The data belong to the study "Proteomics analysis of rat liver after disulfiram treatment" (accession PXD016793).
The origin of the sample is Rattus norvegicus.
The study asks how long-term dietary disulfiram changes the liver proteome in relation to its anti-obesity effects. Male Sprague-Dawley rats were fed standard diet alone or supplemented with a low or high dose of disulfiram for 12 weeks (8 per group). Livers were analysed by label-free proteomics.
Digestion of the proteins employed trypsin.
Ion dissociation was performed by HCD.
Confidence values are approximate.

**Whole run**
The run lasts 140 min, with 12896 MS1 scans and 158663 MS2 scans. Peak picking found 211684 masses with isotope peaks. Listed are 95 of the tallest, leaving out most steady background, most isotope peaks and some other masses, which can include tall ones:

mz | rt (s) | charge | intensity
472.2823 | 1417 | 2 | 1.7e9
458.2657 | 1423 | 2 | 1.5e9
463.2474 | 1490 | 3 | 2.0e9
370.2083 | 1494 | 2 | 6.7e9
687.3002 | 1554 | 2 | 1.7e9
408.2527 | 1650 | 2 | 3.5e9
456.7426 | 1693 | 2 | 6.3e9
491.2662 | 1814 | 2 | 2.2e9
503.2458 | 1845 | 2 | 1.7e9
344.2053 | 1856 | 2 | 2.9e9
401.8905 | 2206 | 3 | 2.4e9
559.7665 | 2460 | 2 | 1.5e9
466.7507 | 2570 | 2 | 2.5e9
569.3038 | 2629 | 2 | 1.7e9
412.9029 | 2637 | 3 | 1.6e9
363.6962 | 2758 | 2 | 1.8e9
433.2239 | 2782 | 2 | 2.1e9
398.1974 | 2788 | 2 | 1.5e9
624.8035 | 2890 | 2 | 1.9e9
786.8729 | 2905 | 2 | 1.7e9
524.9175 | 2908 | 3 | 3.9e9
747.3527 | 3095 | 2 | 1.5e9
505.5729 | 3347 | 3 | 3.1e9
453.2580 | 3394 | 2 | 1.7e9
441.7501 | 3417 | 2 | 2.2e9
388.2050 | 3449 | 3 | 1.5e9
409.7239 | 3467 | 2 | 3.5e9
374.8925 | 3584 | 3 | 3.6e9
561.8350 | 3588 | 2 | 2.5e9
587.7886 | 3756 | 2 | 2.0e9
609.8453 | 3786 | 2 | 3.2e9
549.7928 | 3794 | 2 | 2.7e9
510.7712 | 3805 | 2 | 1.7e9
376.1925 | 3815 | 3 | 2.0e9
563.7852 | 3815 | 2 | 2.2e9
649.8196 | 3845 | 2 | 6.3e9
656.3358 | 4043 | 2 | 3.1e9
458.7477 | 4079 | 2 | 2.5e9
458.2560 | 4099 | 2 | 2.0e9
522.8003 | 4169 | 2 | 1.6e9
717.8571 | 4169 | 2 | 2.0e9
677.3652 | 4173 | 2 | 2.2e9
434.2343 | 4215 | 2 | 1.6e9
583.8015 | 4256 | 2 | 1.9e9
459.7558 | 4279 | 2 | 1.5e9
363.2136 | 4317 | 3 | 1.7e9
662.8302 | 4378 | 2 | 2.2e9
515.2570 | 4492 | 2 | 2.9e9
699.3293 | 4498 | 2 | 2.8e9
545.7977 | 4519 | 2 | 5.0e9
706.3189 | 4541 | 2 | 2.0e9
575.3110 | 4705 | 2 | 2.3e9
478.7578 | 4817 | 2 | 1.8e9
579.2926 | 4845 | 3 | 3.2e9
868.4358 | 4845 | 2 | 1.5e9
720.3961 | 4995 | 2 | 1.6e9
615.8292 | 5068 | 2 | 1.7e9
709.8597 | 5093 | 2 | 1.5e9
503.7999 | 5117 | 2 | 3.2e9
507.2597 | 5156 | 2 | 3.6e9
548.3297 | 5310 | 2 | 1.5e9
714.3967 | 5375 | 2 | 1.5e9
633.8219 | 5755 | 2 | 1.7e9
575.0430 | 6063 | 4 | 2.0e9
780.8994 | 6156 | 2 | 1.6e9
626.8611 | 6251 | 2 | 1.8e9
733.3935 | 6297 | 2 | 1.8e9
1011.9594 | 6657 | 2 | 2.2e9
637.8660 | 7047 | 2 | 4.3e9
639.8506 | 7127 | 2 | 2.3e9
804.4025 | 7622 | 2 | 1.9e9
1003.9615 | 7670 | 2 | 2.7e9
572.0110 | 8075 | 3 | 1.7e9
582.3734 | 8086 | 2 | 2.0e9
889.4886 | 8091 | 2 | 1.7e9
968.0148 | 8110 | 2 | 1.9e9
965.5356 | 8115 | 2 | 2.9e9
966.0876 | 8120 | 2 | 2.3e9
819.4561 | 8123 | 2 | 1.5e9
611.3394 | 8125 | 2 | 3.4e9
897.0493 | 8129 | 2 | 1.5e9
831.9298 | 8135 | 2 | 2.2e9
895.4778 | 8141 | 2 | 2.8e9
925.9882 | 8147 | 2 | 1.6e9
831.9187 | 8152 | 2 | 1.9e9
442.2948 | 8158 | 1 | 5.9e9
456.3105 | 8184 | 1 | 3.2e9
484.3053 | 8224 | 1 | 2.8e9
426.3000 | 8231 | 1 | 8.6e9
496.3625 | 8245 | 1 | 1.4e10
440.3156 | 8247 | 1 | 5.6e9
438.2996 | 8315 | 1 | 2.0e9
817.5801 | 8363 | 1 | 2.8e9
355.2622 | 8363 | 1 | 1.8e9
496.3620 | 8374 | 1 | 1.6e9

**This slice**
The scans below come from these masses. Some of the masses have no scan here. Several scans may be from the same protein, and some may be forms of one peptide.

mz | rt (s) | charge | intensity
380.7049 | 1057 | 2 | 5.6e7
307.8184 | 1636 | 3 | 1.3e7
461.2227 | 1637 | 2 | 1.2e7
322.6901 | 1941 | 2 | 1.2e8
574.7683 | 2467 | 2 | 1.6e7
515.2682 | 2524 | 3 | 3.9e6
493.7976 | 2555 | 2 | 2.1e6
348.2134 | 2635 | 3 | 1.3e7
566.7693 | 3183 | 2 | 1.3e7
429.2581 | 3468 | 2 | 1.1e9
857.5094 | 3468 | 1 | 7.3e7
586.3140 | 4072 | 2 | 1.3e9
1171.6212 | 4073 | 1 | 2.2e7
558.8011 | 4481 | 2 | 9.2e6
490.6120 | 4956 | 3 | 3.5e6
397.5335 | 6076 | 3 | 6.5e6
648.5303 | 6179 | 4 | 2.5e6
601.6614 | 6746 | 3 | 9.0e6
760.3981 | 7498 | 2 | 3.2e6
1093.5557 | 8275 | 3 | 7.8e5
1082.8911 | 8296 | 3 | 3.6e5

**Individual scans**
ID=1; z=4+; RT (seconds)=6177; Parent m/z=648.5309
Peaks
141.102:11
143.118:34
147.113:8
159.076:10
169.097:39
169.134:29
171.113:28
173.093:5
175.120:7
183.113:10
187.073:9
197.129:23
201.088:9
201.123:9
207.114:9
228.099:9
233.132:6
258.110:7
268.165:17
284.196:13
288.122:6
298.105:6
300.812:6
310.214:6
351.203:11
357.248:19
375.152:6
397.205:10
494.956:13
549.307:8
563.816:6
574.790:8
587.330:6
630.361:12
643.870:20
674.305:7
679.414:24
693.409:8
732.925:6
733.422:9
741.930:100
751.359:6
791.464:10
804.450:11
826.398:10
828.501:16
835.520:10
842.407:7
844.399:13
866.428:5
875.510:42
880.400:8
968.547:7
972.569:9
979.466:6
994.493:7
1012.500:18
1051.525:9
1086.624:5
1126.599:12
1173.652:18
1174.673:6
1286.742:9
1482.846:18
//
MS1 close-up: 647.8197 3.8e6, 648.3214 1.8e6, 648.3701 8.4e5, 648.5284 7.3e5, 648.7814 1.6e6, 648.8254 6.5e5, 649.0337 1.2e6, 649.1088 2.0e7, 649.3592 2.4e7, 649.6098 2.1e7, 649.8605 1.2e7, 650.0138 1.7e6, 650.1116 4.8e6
Sequence: M(+15.99)ITEHTSNDPYC(+57.02)FVEFYEHR
Confidence: 0.60
Not ruled out: none close
Source protein: Nucleolysin TIAR (Tial1, A6IA03), if the peptide is right
Assigned peaks:
b2-CH4SO: 197.129
y6: 880.400
y1: 175.120
y5: 751.359
a2: 233.132
y7: 979.466
Looks chimeric with: GLLSSAEGEPAVPVLSNHRPPQPLK/4 at m/z 649.11, with y1 147.113, b2 171.113, b3 284.196, y3 357.248, y6 679.414, y7 835.520, b9 844.399, y8 972.569, b11 1012.500, y10 1173.652, y13 1482.846

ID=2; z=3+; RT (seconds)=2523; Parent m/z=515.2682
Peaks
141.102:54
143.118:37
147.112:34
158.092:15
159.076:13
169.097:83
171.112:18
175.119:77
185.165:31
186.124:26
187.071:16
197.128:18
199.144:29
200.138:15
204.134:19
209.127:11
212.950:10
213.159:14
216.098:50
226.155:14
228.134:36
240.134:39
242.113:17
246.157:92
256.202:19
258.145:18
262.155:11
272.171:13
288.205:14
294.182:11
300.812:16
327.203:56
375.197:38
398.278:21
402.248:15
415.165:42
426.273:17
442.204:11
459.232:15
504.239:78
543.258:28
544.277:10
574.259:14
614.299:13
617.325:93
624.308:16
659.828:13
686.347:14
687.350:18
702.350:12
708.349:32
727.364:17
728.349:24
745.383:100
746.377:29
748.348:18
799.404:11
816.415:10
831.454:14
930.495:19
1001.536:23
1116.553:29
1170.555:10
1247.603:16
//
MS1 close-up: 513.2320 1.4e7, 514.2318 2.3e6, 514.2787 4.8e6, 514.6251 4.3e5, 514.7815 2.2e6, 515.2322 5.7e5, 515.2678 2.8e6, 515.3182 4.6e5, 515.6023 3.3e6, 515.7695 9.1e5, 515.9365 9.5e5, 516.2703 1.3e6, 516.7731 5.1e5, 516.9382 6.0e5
Sequence: KPAMDAK(+57.02)QIEEAR
Confidence: 0.90
Not ruled out: none close
Source protein: Glutathione S-transferase alpha-2 (Gsta2, P04903)
Assigned peaks:
y6: 745.383
y5: 617.325
y2: 246.157
int(PA): 169.097
y4: 504.239
y1: 175.119
int(PA-CO): 141.102
int(PAMD): 415.165
y3: 375.197
y12^2+: 708.349
y9: 1116.553
b5: 543.258
y6-NH3: 728.349
y8: 1001.536
y7: 930.495
y6-H2O: 727.364
int(DA): 187.071
y10^2+: 624.308
y10: 1247.603
y1-NH3: 158.092
b2: 226.155
y11^2+: 659.828
b6: 614.299
int(DA-CO): 159.076
b7: 799.404
b2-NH3: 209.127

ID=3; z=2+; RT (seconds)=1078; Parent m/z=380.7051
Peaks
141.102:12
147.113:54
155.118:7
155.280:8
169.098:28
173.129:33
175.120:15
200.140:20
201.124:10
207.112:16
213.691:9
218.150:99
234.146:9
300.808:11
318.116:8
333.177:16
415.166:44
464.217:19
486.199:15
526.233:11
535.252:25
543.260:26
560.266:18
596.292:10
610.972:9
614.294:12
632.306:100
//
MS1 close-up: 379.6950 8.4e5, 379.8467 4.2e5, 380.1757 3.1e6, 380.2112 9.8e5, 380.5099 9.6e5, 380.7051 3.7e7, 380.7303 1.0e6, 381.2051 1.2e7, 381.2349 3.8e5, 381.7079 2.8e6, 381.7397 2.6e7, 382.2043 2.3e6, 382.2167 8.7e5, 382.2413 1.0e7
Compared with scan 2, this peptide measures about 783.39 Da lighter. The peaks in common include scan 2's b5 and b6. Moved by the same mass: that scan's y7 to 147.113 (y1 here), y8 to 218.150 (y2 here), y10 to 464.217 (y4 here).
Sequence: KPAMDAK
Confidence: 0.99
Not ruled out: none close
Source protein: Glutathione S-transferase alpha-2 (Gsta2, P04903)
Assigned peaks:
y6: 632.306
y2: 218.150
y1: 147.113
int(PAMD): 415.166
int(PA): 169.098
b5: 543.260
y5: 535.252
y2-H2O: 200.140
y4: 464.217
y3: 333.177
int(PAMDA): 486.199
int(PA-CO): 141.102
b6: 614.294
b5-NH3: 526.233
y2-NH3: 201.124
b6-H2O: 596.292

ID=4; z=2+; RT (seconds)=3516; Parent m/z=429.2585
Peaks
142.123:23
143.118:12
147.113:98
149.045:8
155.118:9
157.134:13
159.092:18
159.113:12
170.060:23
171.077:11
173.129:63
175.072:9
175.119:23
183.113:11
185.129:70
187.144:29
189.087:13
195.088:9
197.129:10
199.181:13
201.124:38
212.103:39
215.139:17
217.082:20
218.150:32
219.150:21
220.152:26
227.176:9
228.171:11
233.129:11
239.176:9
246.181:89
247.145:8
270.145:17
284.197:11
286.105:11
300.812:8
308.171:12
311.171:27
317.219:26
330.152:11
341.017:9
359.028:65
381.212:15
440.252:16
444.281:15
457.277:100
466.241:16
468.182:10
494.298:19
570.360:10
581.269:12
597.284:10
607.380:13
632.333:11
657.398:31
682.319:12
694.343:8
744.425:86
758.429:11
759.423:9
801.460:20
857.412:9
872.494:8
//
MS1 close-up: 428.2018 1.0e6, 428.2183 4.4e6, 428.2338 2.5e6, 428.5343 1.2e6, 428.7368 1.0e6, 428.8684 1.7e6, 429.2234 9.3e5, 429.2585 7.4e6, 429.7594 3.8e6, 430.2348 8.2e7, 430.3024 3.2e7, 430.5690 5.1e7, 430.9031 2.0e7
Sequence: ISSLPNVK
Confidence: 0.99
Not ruled out: none close
Source protein: Glutathione S-transferase alpha-2 (Gsta2, P04903) (or a close relative)
Assigned peaks:
y4: 457.277
y1: 147.113
y2: 246.181
y7: 744.425
a2: 173.129
b2: 201.124
y6: 657.398
int(PNV): 311.171
b3-H2O: 270.145
y4-NH3: 440.252
y2-H2O: 228.171
b2-H2O: 183.113
y5: 570.360

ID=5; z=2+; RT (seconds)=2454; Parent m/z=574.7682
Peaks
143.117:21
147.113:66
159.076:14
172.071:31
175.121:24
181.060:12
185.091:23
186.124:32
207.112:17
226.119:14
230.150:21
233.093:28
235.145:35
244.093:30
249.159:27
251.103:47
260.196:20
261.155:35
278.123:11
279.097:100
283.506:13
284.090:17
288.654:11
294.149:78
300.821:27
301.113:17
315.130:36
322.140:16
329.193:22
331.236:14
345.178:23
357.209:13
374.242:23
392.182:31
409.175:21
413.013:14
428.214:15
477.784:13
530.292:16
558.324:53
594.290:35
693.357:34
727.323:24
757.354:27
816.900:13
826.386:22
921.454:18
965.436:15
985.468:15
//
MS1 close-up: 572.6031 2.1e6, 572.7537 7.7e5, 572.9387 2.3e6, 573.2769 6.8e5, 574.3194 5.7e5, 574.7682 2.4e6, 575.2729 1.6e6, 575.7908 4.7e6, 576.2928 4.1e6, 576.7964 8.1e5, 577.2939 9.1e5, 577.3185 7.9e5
Sequence: YDLYGKDM(+15.99)K
Confidence: 0.99
Not ruled out: none close
Source protein: Glutathione S-transferase alpha-2 (Gsta2, P04903) (or a close relative)
Assigned peaks:
b2: 279.097
y2: 294.149
y1: 147.113
a2: 251.103
y5: 594.290
y6-CH4SO: 693.357
b3: 392.182
y6: 757.354
y3-CH4SO: 345.178
y2-CH4SO: 230.150
y3: 409.175
y5-CH4SO: 530.292
y8: 985.468

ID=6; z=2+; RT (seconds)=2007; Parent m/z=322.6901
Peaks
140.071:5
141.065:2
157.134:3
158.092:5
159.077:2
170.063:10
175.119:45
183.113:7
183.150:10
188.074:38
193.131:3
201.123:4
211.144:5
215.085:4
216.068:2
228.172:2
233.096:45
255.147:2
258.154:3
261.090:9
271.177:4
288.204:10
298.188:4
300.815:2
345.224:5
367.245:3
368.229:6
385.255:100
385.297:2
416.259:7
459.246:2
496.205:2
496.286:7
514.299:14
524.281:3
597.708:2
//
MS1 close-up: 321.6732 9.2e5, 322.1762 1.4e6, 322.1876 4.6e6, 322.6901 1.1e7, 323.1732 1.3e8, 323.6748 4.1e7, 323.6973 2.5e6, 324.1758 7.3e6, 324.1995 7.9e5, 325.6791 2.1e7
Sequence: no reliable match

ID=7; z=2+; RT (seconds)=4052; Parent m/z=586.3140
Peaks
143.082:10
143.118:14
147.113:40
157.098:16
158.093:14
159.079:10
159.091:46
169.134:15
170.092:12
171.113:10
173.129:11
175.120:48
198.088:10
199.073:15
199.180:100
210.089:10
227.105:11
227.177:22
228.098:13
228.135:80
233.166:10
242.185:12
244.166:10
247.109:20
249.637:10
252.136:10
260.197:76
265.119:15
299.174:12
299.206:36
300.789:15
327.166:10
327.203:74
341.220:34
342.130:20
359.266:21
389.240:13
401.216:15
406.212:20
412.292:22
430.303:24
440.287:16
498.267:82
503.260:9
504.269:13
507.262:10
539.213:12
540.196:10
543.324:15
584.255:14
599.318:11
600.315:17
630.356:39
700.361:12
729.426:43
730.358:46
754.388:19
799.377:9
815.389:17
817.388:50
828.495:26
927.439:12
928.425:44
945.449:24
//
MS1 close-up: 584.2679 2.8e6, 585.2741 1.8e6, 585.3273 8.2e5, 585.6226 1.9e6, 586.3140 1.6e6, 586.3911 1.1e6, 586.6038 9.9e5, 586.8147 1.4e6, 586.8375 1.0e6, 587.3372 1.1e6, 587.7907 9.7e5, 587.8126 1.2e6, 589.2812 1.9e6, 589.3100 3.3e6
Sequence: LIQSPEDLEK
Confidence: 0.98
Not ruled out: none close
Source protein: Glutathione S-transferase alpha-2 (Gsta2, P04903)
Assigned peaks:
a2: 199.180
y7: 817.388
y6: 730.358
y8-NH3: 928.425
y1: 147.113
y8: 945.449
b2: 227.177
int(PED): 342.130
int(PEDLE): 584.255
y3: 389.240
y4: 504.269
y8-H2O: 927.439
y7-H2O: 799.377
Looks chimeric with: KYGGPPPGWDTTPPER/3 at m/z 585.62, with y1 175.120, y3 401.216, b4 406.212, y4 498.267, b5 503.260, y5 599.318, b6 600.315, y6 700.361, b8 754.388, y7 815.389

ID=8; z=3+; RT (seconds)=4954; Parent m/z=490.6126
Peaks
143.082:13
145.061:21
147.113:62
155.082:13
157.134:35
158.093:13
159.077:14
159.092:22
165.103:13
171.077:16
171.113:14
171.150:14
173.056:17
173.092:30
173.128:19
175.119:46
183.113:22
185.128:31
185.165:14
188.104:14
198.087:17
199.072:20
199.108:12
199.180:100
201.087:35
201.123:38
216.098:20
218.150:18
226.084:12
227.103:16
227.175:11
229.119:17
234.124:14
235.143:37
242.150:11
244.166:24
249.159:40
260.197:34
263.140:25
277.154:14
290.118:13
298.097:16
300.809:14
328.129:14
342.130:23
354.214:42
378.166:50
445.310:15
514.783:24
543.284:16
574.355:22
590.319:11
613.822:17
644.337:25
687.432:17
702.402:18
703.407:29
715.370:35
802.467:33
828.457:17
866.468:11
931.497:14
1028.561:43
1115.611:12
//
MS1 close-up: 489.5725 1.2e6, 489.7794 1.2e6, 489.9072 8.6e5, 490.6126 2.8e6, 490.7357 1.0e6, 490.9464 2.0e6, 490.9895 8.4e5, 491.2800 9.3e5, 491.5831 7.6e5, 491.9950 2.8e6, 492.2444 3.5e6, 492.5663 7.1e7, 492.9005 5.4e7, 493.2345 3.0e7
Against scan 7, this peptide measures about 298.20 Da heavier. Recurring here: scan 7's b2 and y1. Shifted by that mass: that scan's y3 to 687.432 (y5 here), y4 to 802.467 (y6 here), y6 to 1028.561 (y8 here).
Sequence: LIQSPEDLEK(+57.02)LK
Confidence: 0.75
Not ruled out: none close
Source protein: Glutathione S-transferase alpha-2 (Gsta2, P04903), if the peptide is right
Assigned peaks:
a2: 199.180
y1: 147.113
y8: 1028.561
y2: 260.197
y6: 802.467
y8^2+: 514.783
int(PED): 342.130
y4: 574.355
y5: 687.432
y10-NH3^2+: 613.822
y3: 445.310
y7: 931.497
b2: 227.175

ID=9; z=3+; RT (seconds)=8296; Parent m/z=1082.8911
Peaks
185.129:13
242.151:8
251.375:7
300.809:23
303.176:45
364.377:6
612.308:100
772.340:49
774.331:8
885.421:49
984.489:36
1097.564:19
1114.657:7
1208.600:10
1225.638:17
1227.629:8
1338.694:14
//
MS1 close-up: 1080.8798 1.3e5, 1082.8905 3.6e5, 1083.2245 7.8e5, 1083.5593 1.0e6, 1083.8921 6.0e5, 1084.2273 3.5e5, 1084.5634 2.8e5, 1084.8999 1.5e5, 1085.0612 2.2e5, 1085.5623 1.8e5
Sequence: ALIDMYSEGILDLTEMIIQLVIC(+57.02)PPDQR
Confidence: 0.90
Not ruled out: none close
Source protein: Glutathione S-transferase alpha-2 (Gsta2, P04903)
Assigned peaks:
y5: 612.308
y6: 772.340
y7: 885.421
y2: 303.176
y8: 984.489
y9: 1097.564
y10: 1225.638
y11: 1338.694
b2: 185.129
y10-NH3: 1208.600
int(IQ): 242.151

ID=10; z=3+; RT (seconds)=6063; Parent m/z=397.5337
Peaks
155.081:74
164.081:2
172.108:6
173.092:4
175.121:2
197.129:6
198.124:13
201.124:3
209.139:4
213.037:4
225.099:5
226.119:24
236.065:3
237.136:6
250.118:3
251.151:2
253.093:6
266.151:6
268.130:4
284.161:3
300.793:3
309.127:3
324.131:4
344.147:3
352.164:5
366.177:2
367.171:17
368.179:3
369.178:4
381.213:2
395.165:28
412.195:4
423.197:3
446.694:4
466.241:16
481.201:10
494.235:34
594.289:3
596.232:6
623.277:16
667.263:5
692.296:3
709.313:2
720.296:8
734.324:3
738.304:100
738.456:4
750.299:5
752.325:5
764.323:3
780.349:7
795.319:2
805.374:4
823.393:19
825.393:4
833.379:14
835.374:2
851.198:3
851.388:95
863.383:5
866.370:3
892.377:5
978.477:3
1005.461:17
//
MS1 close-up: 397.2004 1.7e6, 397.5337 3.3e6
Sequence: no peptide assigned

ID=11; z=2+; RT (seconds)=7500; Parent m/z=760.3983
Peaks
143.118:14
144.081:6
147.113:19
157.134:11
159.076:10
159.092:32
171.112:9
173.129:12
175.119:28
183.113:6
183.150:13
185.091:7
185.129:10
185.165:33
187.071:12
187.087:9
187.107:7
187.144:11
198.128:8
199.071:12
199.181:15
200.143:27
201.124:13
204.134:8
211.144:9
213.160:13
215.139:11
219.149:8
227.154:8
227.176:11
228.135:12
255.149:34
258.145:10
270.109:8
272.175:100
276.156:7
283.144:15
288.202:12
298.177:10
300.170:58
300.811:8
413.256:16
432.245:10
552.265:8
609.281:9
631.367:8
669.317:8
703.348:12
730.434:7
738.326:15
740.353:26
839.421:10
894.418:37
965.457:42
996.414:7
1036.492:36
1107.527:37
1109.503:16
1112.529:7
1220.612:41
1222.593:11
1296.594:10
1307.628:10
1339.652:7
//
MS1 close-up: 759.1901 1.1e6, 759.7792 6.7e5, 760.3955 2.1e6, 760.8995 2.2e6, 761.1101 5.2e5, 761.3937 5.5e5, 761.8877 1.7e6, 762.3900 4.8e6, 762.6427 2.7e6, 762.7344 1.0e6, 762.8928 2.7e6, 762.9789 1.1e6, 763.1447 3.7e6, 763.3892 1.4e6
Sequence: WLLAAAGVE(+57.02)FEEK
Confidence: 0.30
Not ruled out: WLLAAAGVEFE(+57.02)EK (confidence 0.10)
These differ only in where the modification sits.
Source protein: Glutathione S-transferase alpha-2 (Gsta2, P04903), if the peptide is right
Assigned peaks (top candidate):
a2: 272.175
b2: 300.170
y8: 965.457
y11: 1220.612
y7: 894.418
y10: 1107.527
y9: 1036.492
Imm-W: 159.092
y1: 147.113
b3: 413.256
y5: 738.326
int(LL-CO): 199.181
int(AGV): 228.135
int(LA-CO): 157.134
int(LL): 227.176
y2-H2O: 258.145
int(LA): 185.129
y4: 552.265
y2: 276.156

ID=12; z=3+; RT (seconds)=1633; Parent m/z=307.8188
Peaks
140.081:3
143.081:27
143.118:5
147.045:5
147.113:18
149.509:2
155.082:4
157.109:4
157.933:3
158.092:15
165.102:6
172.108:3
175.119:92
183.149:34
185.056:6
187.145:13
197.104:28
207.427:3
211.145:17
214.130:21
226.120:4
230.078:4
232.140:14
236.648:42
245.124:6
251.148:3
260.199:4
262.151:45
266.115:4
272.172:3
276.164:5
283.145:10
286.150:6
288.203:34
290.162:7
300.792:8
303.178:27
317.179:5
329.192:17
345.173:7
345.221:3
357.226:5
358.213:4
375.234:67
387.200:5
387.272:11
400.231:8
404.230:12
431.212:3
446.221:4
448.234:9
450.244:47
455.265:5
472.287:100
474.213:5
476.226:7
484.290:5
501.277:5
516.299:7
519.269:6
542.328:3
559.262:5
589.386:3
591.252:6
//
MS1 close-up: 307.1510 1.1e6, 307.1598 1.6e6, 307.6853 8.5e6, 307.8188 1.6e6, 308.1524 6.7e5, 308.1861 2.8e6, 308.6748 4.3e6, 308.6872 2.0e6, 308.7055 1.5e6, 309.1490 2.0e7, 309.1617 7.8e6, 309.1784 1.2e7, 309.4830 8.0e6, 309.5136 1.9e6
Sequence: GRMEC(+57.02)IR
Confidence: 0.98
Not ruled out: none close
Source protein: Glutathione S-transferase alpha-2 (Gsta2, P04903) (or a close relative)
Assigned peaks:
y1: 175.119
y2: 288.203
b2-NH3: 197.104
b2: 214.130
y1-NH3: 158.092
y3: 448.234
b3: 345.173
y4-H2O: 559.262
a3: 317.179
b4: 474.213
a4: 446.221
y1-H2O: 157.109
y3-NH3: 431.212

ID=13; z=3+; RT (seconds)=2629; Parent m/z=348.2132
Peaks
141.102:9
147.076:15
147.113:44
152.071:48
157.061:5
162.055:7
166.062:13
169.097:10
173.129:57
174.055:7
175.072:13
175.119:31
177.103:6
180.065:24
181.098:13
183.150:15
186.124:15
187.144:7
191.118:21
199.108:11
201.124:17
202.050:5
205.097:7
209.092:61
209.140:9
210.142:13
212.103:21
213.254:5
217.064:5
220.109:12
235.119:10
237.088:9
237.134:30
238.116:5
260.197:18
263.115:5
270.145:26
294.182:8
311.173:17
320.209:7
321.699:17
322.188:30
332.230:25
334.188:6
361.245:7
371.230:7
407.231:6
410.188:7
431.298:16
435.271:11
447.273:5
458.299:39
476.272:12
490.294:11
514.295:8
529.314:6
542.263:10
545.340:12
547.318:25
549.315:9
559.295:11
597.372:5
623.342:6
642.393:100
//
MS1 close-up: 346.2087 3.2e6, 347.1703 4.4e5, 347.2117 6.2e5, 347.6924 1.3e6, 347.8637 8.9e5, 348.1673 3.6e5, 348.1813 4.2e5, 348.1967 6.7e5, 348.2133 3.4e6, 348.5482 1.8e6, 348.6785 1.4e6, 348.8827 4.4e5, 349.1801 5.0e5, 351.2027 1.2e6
Compared with scan 4, the neutral mass is about 185.12 Da heavier. Recurring here: that scan's b2 and y1. Moved by the same mass: scan 4's y2 to 431.298 (y3 here), y4 to 642.393 (y5 here).
Sequence: ISSLPNVK(+57.02)K
Confidence: 0.90
Not ruled out: none close
Source protein: Glutathione S-transferase alpha-2 (Gsta2, P04903) (or a close relative)
Assigned peaks:
y5: 642.393
a2: 173.129
y1: 147.113
b3-H2O: 270.145
y2: 332.230
int(PNV): 311.173
b2: 201.124
y5^2+: 321.699
y3: 431.298
y4: 545.340

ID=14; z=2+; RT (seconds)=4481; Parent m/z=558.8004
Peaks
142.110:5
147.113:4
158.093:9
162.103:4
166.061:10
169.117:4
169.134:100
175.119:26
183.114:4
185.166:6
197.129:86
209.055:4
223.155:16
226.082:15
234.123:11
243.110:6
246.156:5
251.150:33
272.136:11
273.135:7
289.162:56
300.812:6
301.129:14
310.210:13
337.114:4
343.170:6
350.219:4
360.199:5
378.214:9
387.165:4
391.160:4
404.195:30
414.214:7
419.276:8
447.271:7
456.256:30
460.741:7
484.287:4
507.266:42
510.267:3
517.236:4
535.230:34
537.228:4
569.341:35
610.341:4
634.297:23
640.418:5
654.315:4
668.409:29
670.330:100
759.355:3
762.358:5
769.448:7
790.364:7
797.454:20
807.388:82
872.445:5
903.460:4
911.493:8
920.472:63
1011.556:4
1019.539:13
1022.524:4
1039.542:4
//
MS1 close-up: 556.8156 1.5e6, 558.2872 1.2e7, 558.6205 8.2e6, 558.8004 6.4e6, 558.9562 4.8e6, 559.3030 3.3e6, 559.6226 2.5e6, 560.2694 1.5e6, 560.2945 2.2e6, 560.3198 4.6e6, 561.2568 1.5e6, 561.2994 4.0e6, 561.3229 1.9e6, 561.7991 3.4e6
Sequence: PVLHYFNAR
Confidence: 0.99
Not ruled out: none close
Source protein: Glutathione S-transferase alpha-2 (Gsta2, P04903) (or a close relative)
Assigned peaks:
a2: 169.134
y5: 670.330
b2: 197.129
y6: 807.388
y7: 920.472
y4: 507.266
int(LH): 251.150
y6^2+: 404.195
y1: 175.119
int(LH-CO): 223.155
int(HY): 301.129
y8: 1019.539
b3: 310.210
y1-NH3: 158.093
a4: 419.276
int(HY-CO): 273.135
int(LHY): 414.214
y6-NH3: 790.364
y7^2+: 460.741
b4: 447.271
y3-NH3: 343.170
y3: 360.199
y2: 246.156
int(VLH): 350.219
b5: 610.341
y8^2+: 510.267

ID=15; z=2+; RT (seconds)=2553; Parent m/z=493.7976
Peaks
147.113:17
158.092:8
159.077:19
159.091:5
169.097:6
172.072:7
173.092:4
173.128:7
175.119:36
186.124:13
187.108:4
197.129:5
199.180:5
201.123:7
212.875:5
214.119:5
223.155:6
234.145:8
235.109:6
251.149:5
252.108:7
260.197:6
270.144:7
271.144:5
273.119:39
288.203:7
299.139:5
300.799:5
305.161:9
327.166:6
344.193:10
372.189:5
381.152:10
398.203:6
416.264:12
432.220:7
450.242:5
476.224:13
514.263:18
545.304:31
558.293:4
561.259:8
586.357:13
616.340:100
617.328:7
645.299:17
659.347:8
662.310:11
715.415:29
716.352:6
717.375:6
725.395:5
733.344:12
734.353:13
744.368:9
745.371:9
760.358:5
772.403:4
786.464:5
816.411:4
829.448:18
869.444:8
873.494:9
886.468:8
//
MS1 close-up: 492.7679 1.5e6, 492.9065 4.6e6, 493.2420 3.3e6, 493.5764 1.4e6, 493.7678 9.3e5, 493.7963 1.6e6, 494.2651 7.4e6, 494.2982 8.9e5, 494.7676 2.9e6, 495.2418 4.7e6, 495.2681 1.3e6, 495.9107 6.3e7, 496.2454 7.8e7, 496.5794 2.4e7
Sequence: ISSLPN(+0.98)VKK
Confidence: 0.50
Not ruled out: none close
Source protein: Glutathione S-transferase alpha-2 (Gsta2, P04903) (or a close relative), if the peptide is right
Assigned peaks:
y1: 147.113
y5: 586.357
y8: 873.494
a2: 173.128
b3-H2O: 270.144
b2: 201.123
y7: 786.464

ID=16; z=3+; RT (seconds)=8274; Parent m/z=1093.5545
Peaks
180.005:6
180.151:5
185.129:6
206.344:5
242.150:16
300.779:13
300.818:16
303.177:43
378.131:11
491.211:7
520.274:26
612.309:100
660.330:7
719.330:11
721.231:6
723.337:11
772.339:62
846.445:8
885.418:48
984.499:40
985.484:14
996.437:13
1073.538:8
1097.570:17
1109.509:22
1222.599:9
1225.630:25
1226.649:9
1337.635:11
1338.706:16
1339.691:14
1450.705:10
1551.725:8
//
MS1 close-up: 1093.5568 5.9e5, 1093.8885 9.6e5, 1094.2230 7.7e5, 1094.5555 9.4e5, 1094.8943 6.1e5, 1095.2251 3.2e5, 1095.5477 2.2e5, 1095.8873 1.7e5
Compared with scan 9, this peptide measures about 31.99 Da heavier. The peaks in common include scan 9's y2, y5, y6, y7, y8, y9, y10 and y11.
Sequence: ALIDM(+15.99)YSEGILDLTEM(+15.99)IIQLVIC(+57.02)PPDQR
Confidence: 0.99
Not ruled out: none close
Source protein: Glutathione S-transferase alpha-2 (Gsta2, P04903)
Assigned peaks:
y5: 612.309
y6: 772.339
y7: 885.418
y2: 303.177
y8: 984.499
y10: 1225.630
b10: 1109.509
y9: 1097.570
y11: 1338.706
int(IQ): 242.150
b9: 996.437
int(TEM(+15.99)): 378.131
b6: 723.337
b12: 1337.635
b13: 1450.705
y21-NH3^2+: 1226.649
b11: 1222.599
b2: 185.129

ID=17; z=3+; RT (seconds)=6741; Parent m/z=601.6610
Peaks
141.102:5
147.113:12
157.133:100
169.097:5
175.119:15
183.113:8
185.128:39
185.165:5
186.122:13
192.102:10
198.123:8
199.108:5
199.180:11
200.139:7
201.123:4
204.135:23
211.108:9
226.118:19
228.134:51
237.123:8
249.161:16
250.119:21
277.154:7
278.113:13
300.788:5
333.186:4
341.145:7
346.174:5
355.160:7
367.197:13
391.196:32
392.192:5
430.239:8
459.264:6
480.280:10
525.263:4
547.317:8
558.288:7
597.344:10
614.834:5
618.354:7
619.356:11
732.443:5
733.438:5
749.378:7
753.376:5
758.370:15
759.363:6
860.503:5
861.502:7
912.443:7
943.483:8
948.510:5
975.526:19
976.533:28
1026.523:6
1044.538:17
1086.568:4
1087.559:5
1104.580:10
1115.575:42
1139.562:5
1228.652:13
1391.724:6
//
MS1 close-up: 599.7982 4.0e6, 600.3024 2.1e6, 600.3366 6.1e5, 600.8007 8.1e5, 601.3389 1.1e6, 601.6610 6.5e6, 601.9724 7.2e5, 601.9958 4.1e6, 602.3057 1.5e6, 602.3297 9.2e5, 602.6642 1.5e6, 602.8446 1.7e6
Sequence: AILNYIATK(+57.02)YDLYGK
Confidence: 0.90
Not ruled out: none close
Source protein: Glutathione S-transferase alpha-2 (Gsta2, P04903) (or a close relative)
Assigned peaks:
a2: 157.133
int(LN): 228.134
y9: 1115.575
b2: 185.128
int(LNY): 391.196
y2: 204.135
int(NY-CO): 250.119
y8: 1044.538
int(YI-CO): 249.161
y6: 758.370
y2-H2O: 186.122
y10: 1228.652
y3: 367.197
int(NY): 278.113
y1: 147.113
y4: 480.280
y7: 943.483
int(LN-CO): 200.139
y9^2+: 558.288
int(YI): 277.154
y8-H2O: 1026.523
y11: 1391.724
y10^2+: 614.834
y12^2+: 753.376
b8: 860.503

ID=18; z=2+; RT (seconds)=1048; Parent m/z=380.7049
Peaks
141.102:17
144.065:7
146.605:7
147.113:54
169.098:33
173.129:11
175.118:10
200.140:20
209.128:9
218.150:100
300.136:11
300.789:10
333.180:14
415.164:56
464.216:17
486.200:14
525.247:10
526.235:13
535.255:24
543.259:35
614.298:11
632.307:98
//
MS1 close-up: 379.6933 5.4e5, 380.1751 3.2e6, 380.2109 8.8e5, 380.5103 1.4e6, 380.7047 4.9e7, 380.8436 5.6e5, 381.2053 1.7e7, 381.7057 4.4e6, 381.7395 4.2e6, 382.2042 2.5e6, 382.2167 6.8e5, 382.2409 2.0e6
The same precursor as scan 3. Shared peaks include that scan's b5, b6, y1, y2, y3, y4, y5 and y6.
Sequence: KPAMDAK
Confidence: 0.99
Not ruled out: none close
Source protein: Glutathione S-transferase alpha-2 (Gsta2, P04903)
Assigned peaks:
y2: 218.150
y6: 632.307
int(PAMD): 415.164
y1: 147.113
b5: 543.259
int(PA): 169.098
y5: 535.255
y2-H2O: 200.140
y4: 464.216
int(PA-CO): 141.102
int(PAMDA): 486.200
y3: 333.180
b5-NH3: 526.235
b6: 614.298
int(PAM): 300.136
b5-H2O: 525.247
b2-NH3: 209.128

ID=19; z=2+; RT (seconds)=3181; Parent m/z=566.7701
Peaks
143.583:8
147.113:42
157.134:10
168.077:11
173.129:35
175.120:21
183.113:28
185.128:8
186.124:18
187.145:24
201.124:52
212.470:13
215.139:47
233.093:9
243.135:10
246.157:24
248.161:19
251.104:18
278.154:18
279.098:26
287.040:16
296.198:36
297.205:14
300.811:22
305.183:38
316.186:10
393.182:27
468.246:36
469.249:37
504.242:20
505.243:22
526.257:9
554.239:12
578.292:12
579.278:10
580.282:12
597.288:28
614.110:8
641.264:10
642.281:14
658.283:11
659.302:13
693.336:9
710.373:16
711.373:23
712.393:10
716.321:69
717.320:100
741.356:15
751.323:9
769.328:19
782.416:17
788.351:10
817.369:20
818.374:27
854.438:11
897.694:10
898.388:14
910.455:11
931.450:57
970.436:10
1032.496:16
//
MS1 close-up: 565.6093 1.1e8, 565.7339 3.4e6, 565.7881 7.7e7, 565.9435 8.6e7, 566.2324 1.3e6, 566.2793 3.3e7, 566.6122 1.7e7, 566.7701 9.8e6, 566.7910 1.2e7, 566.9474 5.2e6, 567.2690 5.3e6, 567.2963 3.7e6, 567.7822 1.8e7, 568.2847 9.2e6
Compared with scan 5, the neutral mass is about 16.00 Da lighter. Recurring here: scan 5's b2 and y1. Shifted by that mass: scan 5's y2 to 278.154, y3 to 393.182, y5 to 578.292, y6 to 741.356.
Sequence: YDLYGKDMK
Confidence: 0.90
Not ruled out: none close
Source protein: Glutathione S-transferase alpha-2 (Gsta2, P04903) (or a close relative)
Assigned peaks:
y1: 147.113
y3: 393.182
b2: 279.098
y4-NH3: 504.242
a2: 251.104
y2: 278.154
y6: 741.356
y5: 578.292
y7: 854.438

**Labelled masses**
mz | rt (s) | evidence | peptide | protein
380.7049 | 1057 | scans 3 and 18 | KPAMDAK | Gsta2
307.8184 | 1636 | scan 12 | GRMEC(+57.02)IR | Gsta2 (or a close relative)
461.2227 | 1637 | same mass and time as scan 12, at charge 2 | GRMEC(+57.02)IR | Gsta2 (or a close relative)
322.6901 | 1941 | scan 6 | unassigned | -
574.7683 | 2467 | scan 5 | YDLYGKDM(+15.99)K | Gsta2 (or a close relative)
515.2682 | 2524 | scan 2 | KPAMDAK(+57.02)QIEEAR | Gsta2
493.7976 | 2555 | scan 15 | ISSLPN(+0.98)VKK (only a guess) | Gsta2 (or a close relative), if the peptide is right
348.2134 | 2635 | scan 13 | ISSLPNVK(+57.02)K | Gsta2 (or a close relative)
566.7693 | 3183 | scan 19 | YDLYGKDMK | Gsta2 (or a close relative)
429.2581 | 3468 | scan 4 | ISSLPNVK | Gsta2 (or a close relative)
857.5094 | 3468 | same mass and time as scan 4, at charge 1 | ISSLPNVK | Gsta2 (or a close relative)
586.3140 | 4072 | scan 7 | LIQSPEDLEK | Gsta2
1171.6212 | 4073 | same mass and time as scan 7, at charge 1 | LIQSPEDLEK | Gsta2
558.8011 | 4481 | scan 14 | PVLHYFNAR | Gsta2 (or a close relative)
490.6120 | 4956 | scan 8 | LIQSPEDLEK(+57.02)LK (uncertain) | Gsta2, if the peptide is right
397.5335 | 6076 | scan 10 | unassigned | -
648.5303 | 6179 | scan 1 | M(+15.99)ITEHTSNDPYC(+57.02)FVEFYEHR (uncertain) | Tial1, if the peptide is right
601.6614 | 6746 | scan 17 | AILNYIATK(+57.02)YDLYGK | Gsta2 (or a close relative)
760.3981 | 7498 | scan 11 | WLLAAAGVE(+57.02)FEEK (only a guess) | Gsta2, if the peptide is right
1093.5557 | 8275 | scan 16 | ALIDM(+15.99)YSEGILDLTEM(+15.99)IIQLVIC(+57.02)PPDQR | Gsta2
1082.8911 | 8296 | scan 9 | ALIDMYSEGILDLTEMIIQLVIC(+57.02)PPDQR | Gsta2

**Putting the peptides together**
- Scans 2, 3, 4, 5, 7, 9, 12, 13, 14, 16, 17, 18 and 19: 10 peptides of Glutathione S-transferase alpha-2 (Gsta2, P04903). These scans cover residues 5-20, 34-43, 70-87, 90-117, 188-196 and 205-217 of its 222 residues. 6 of the peptides could also come from a close relative. Scans 8, 11 and 15 may belong here too.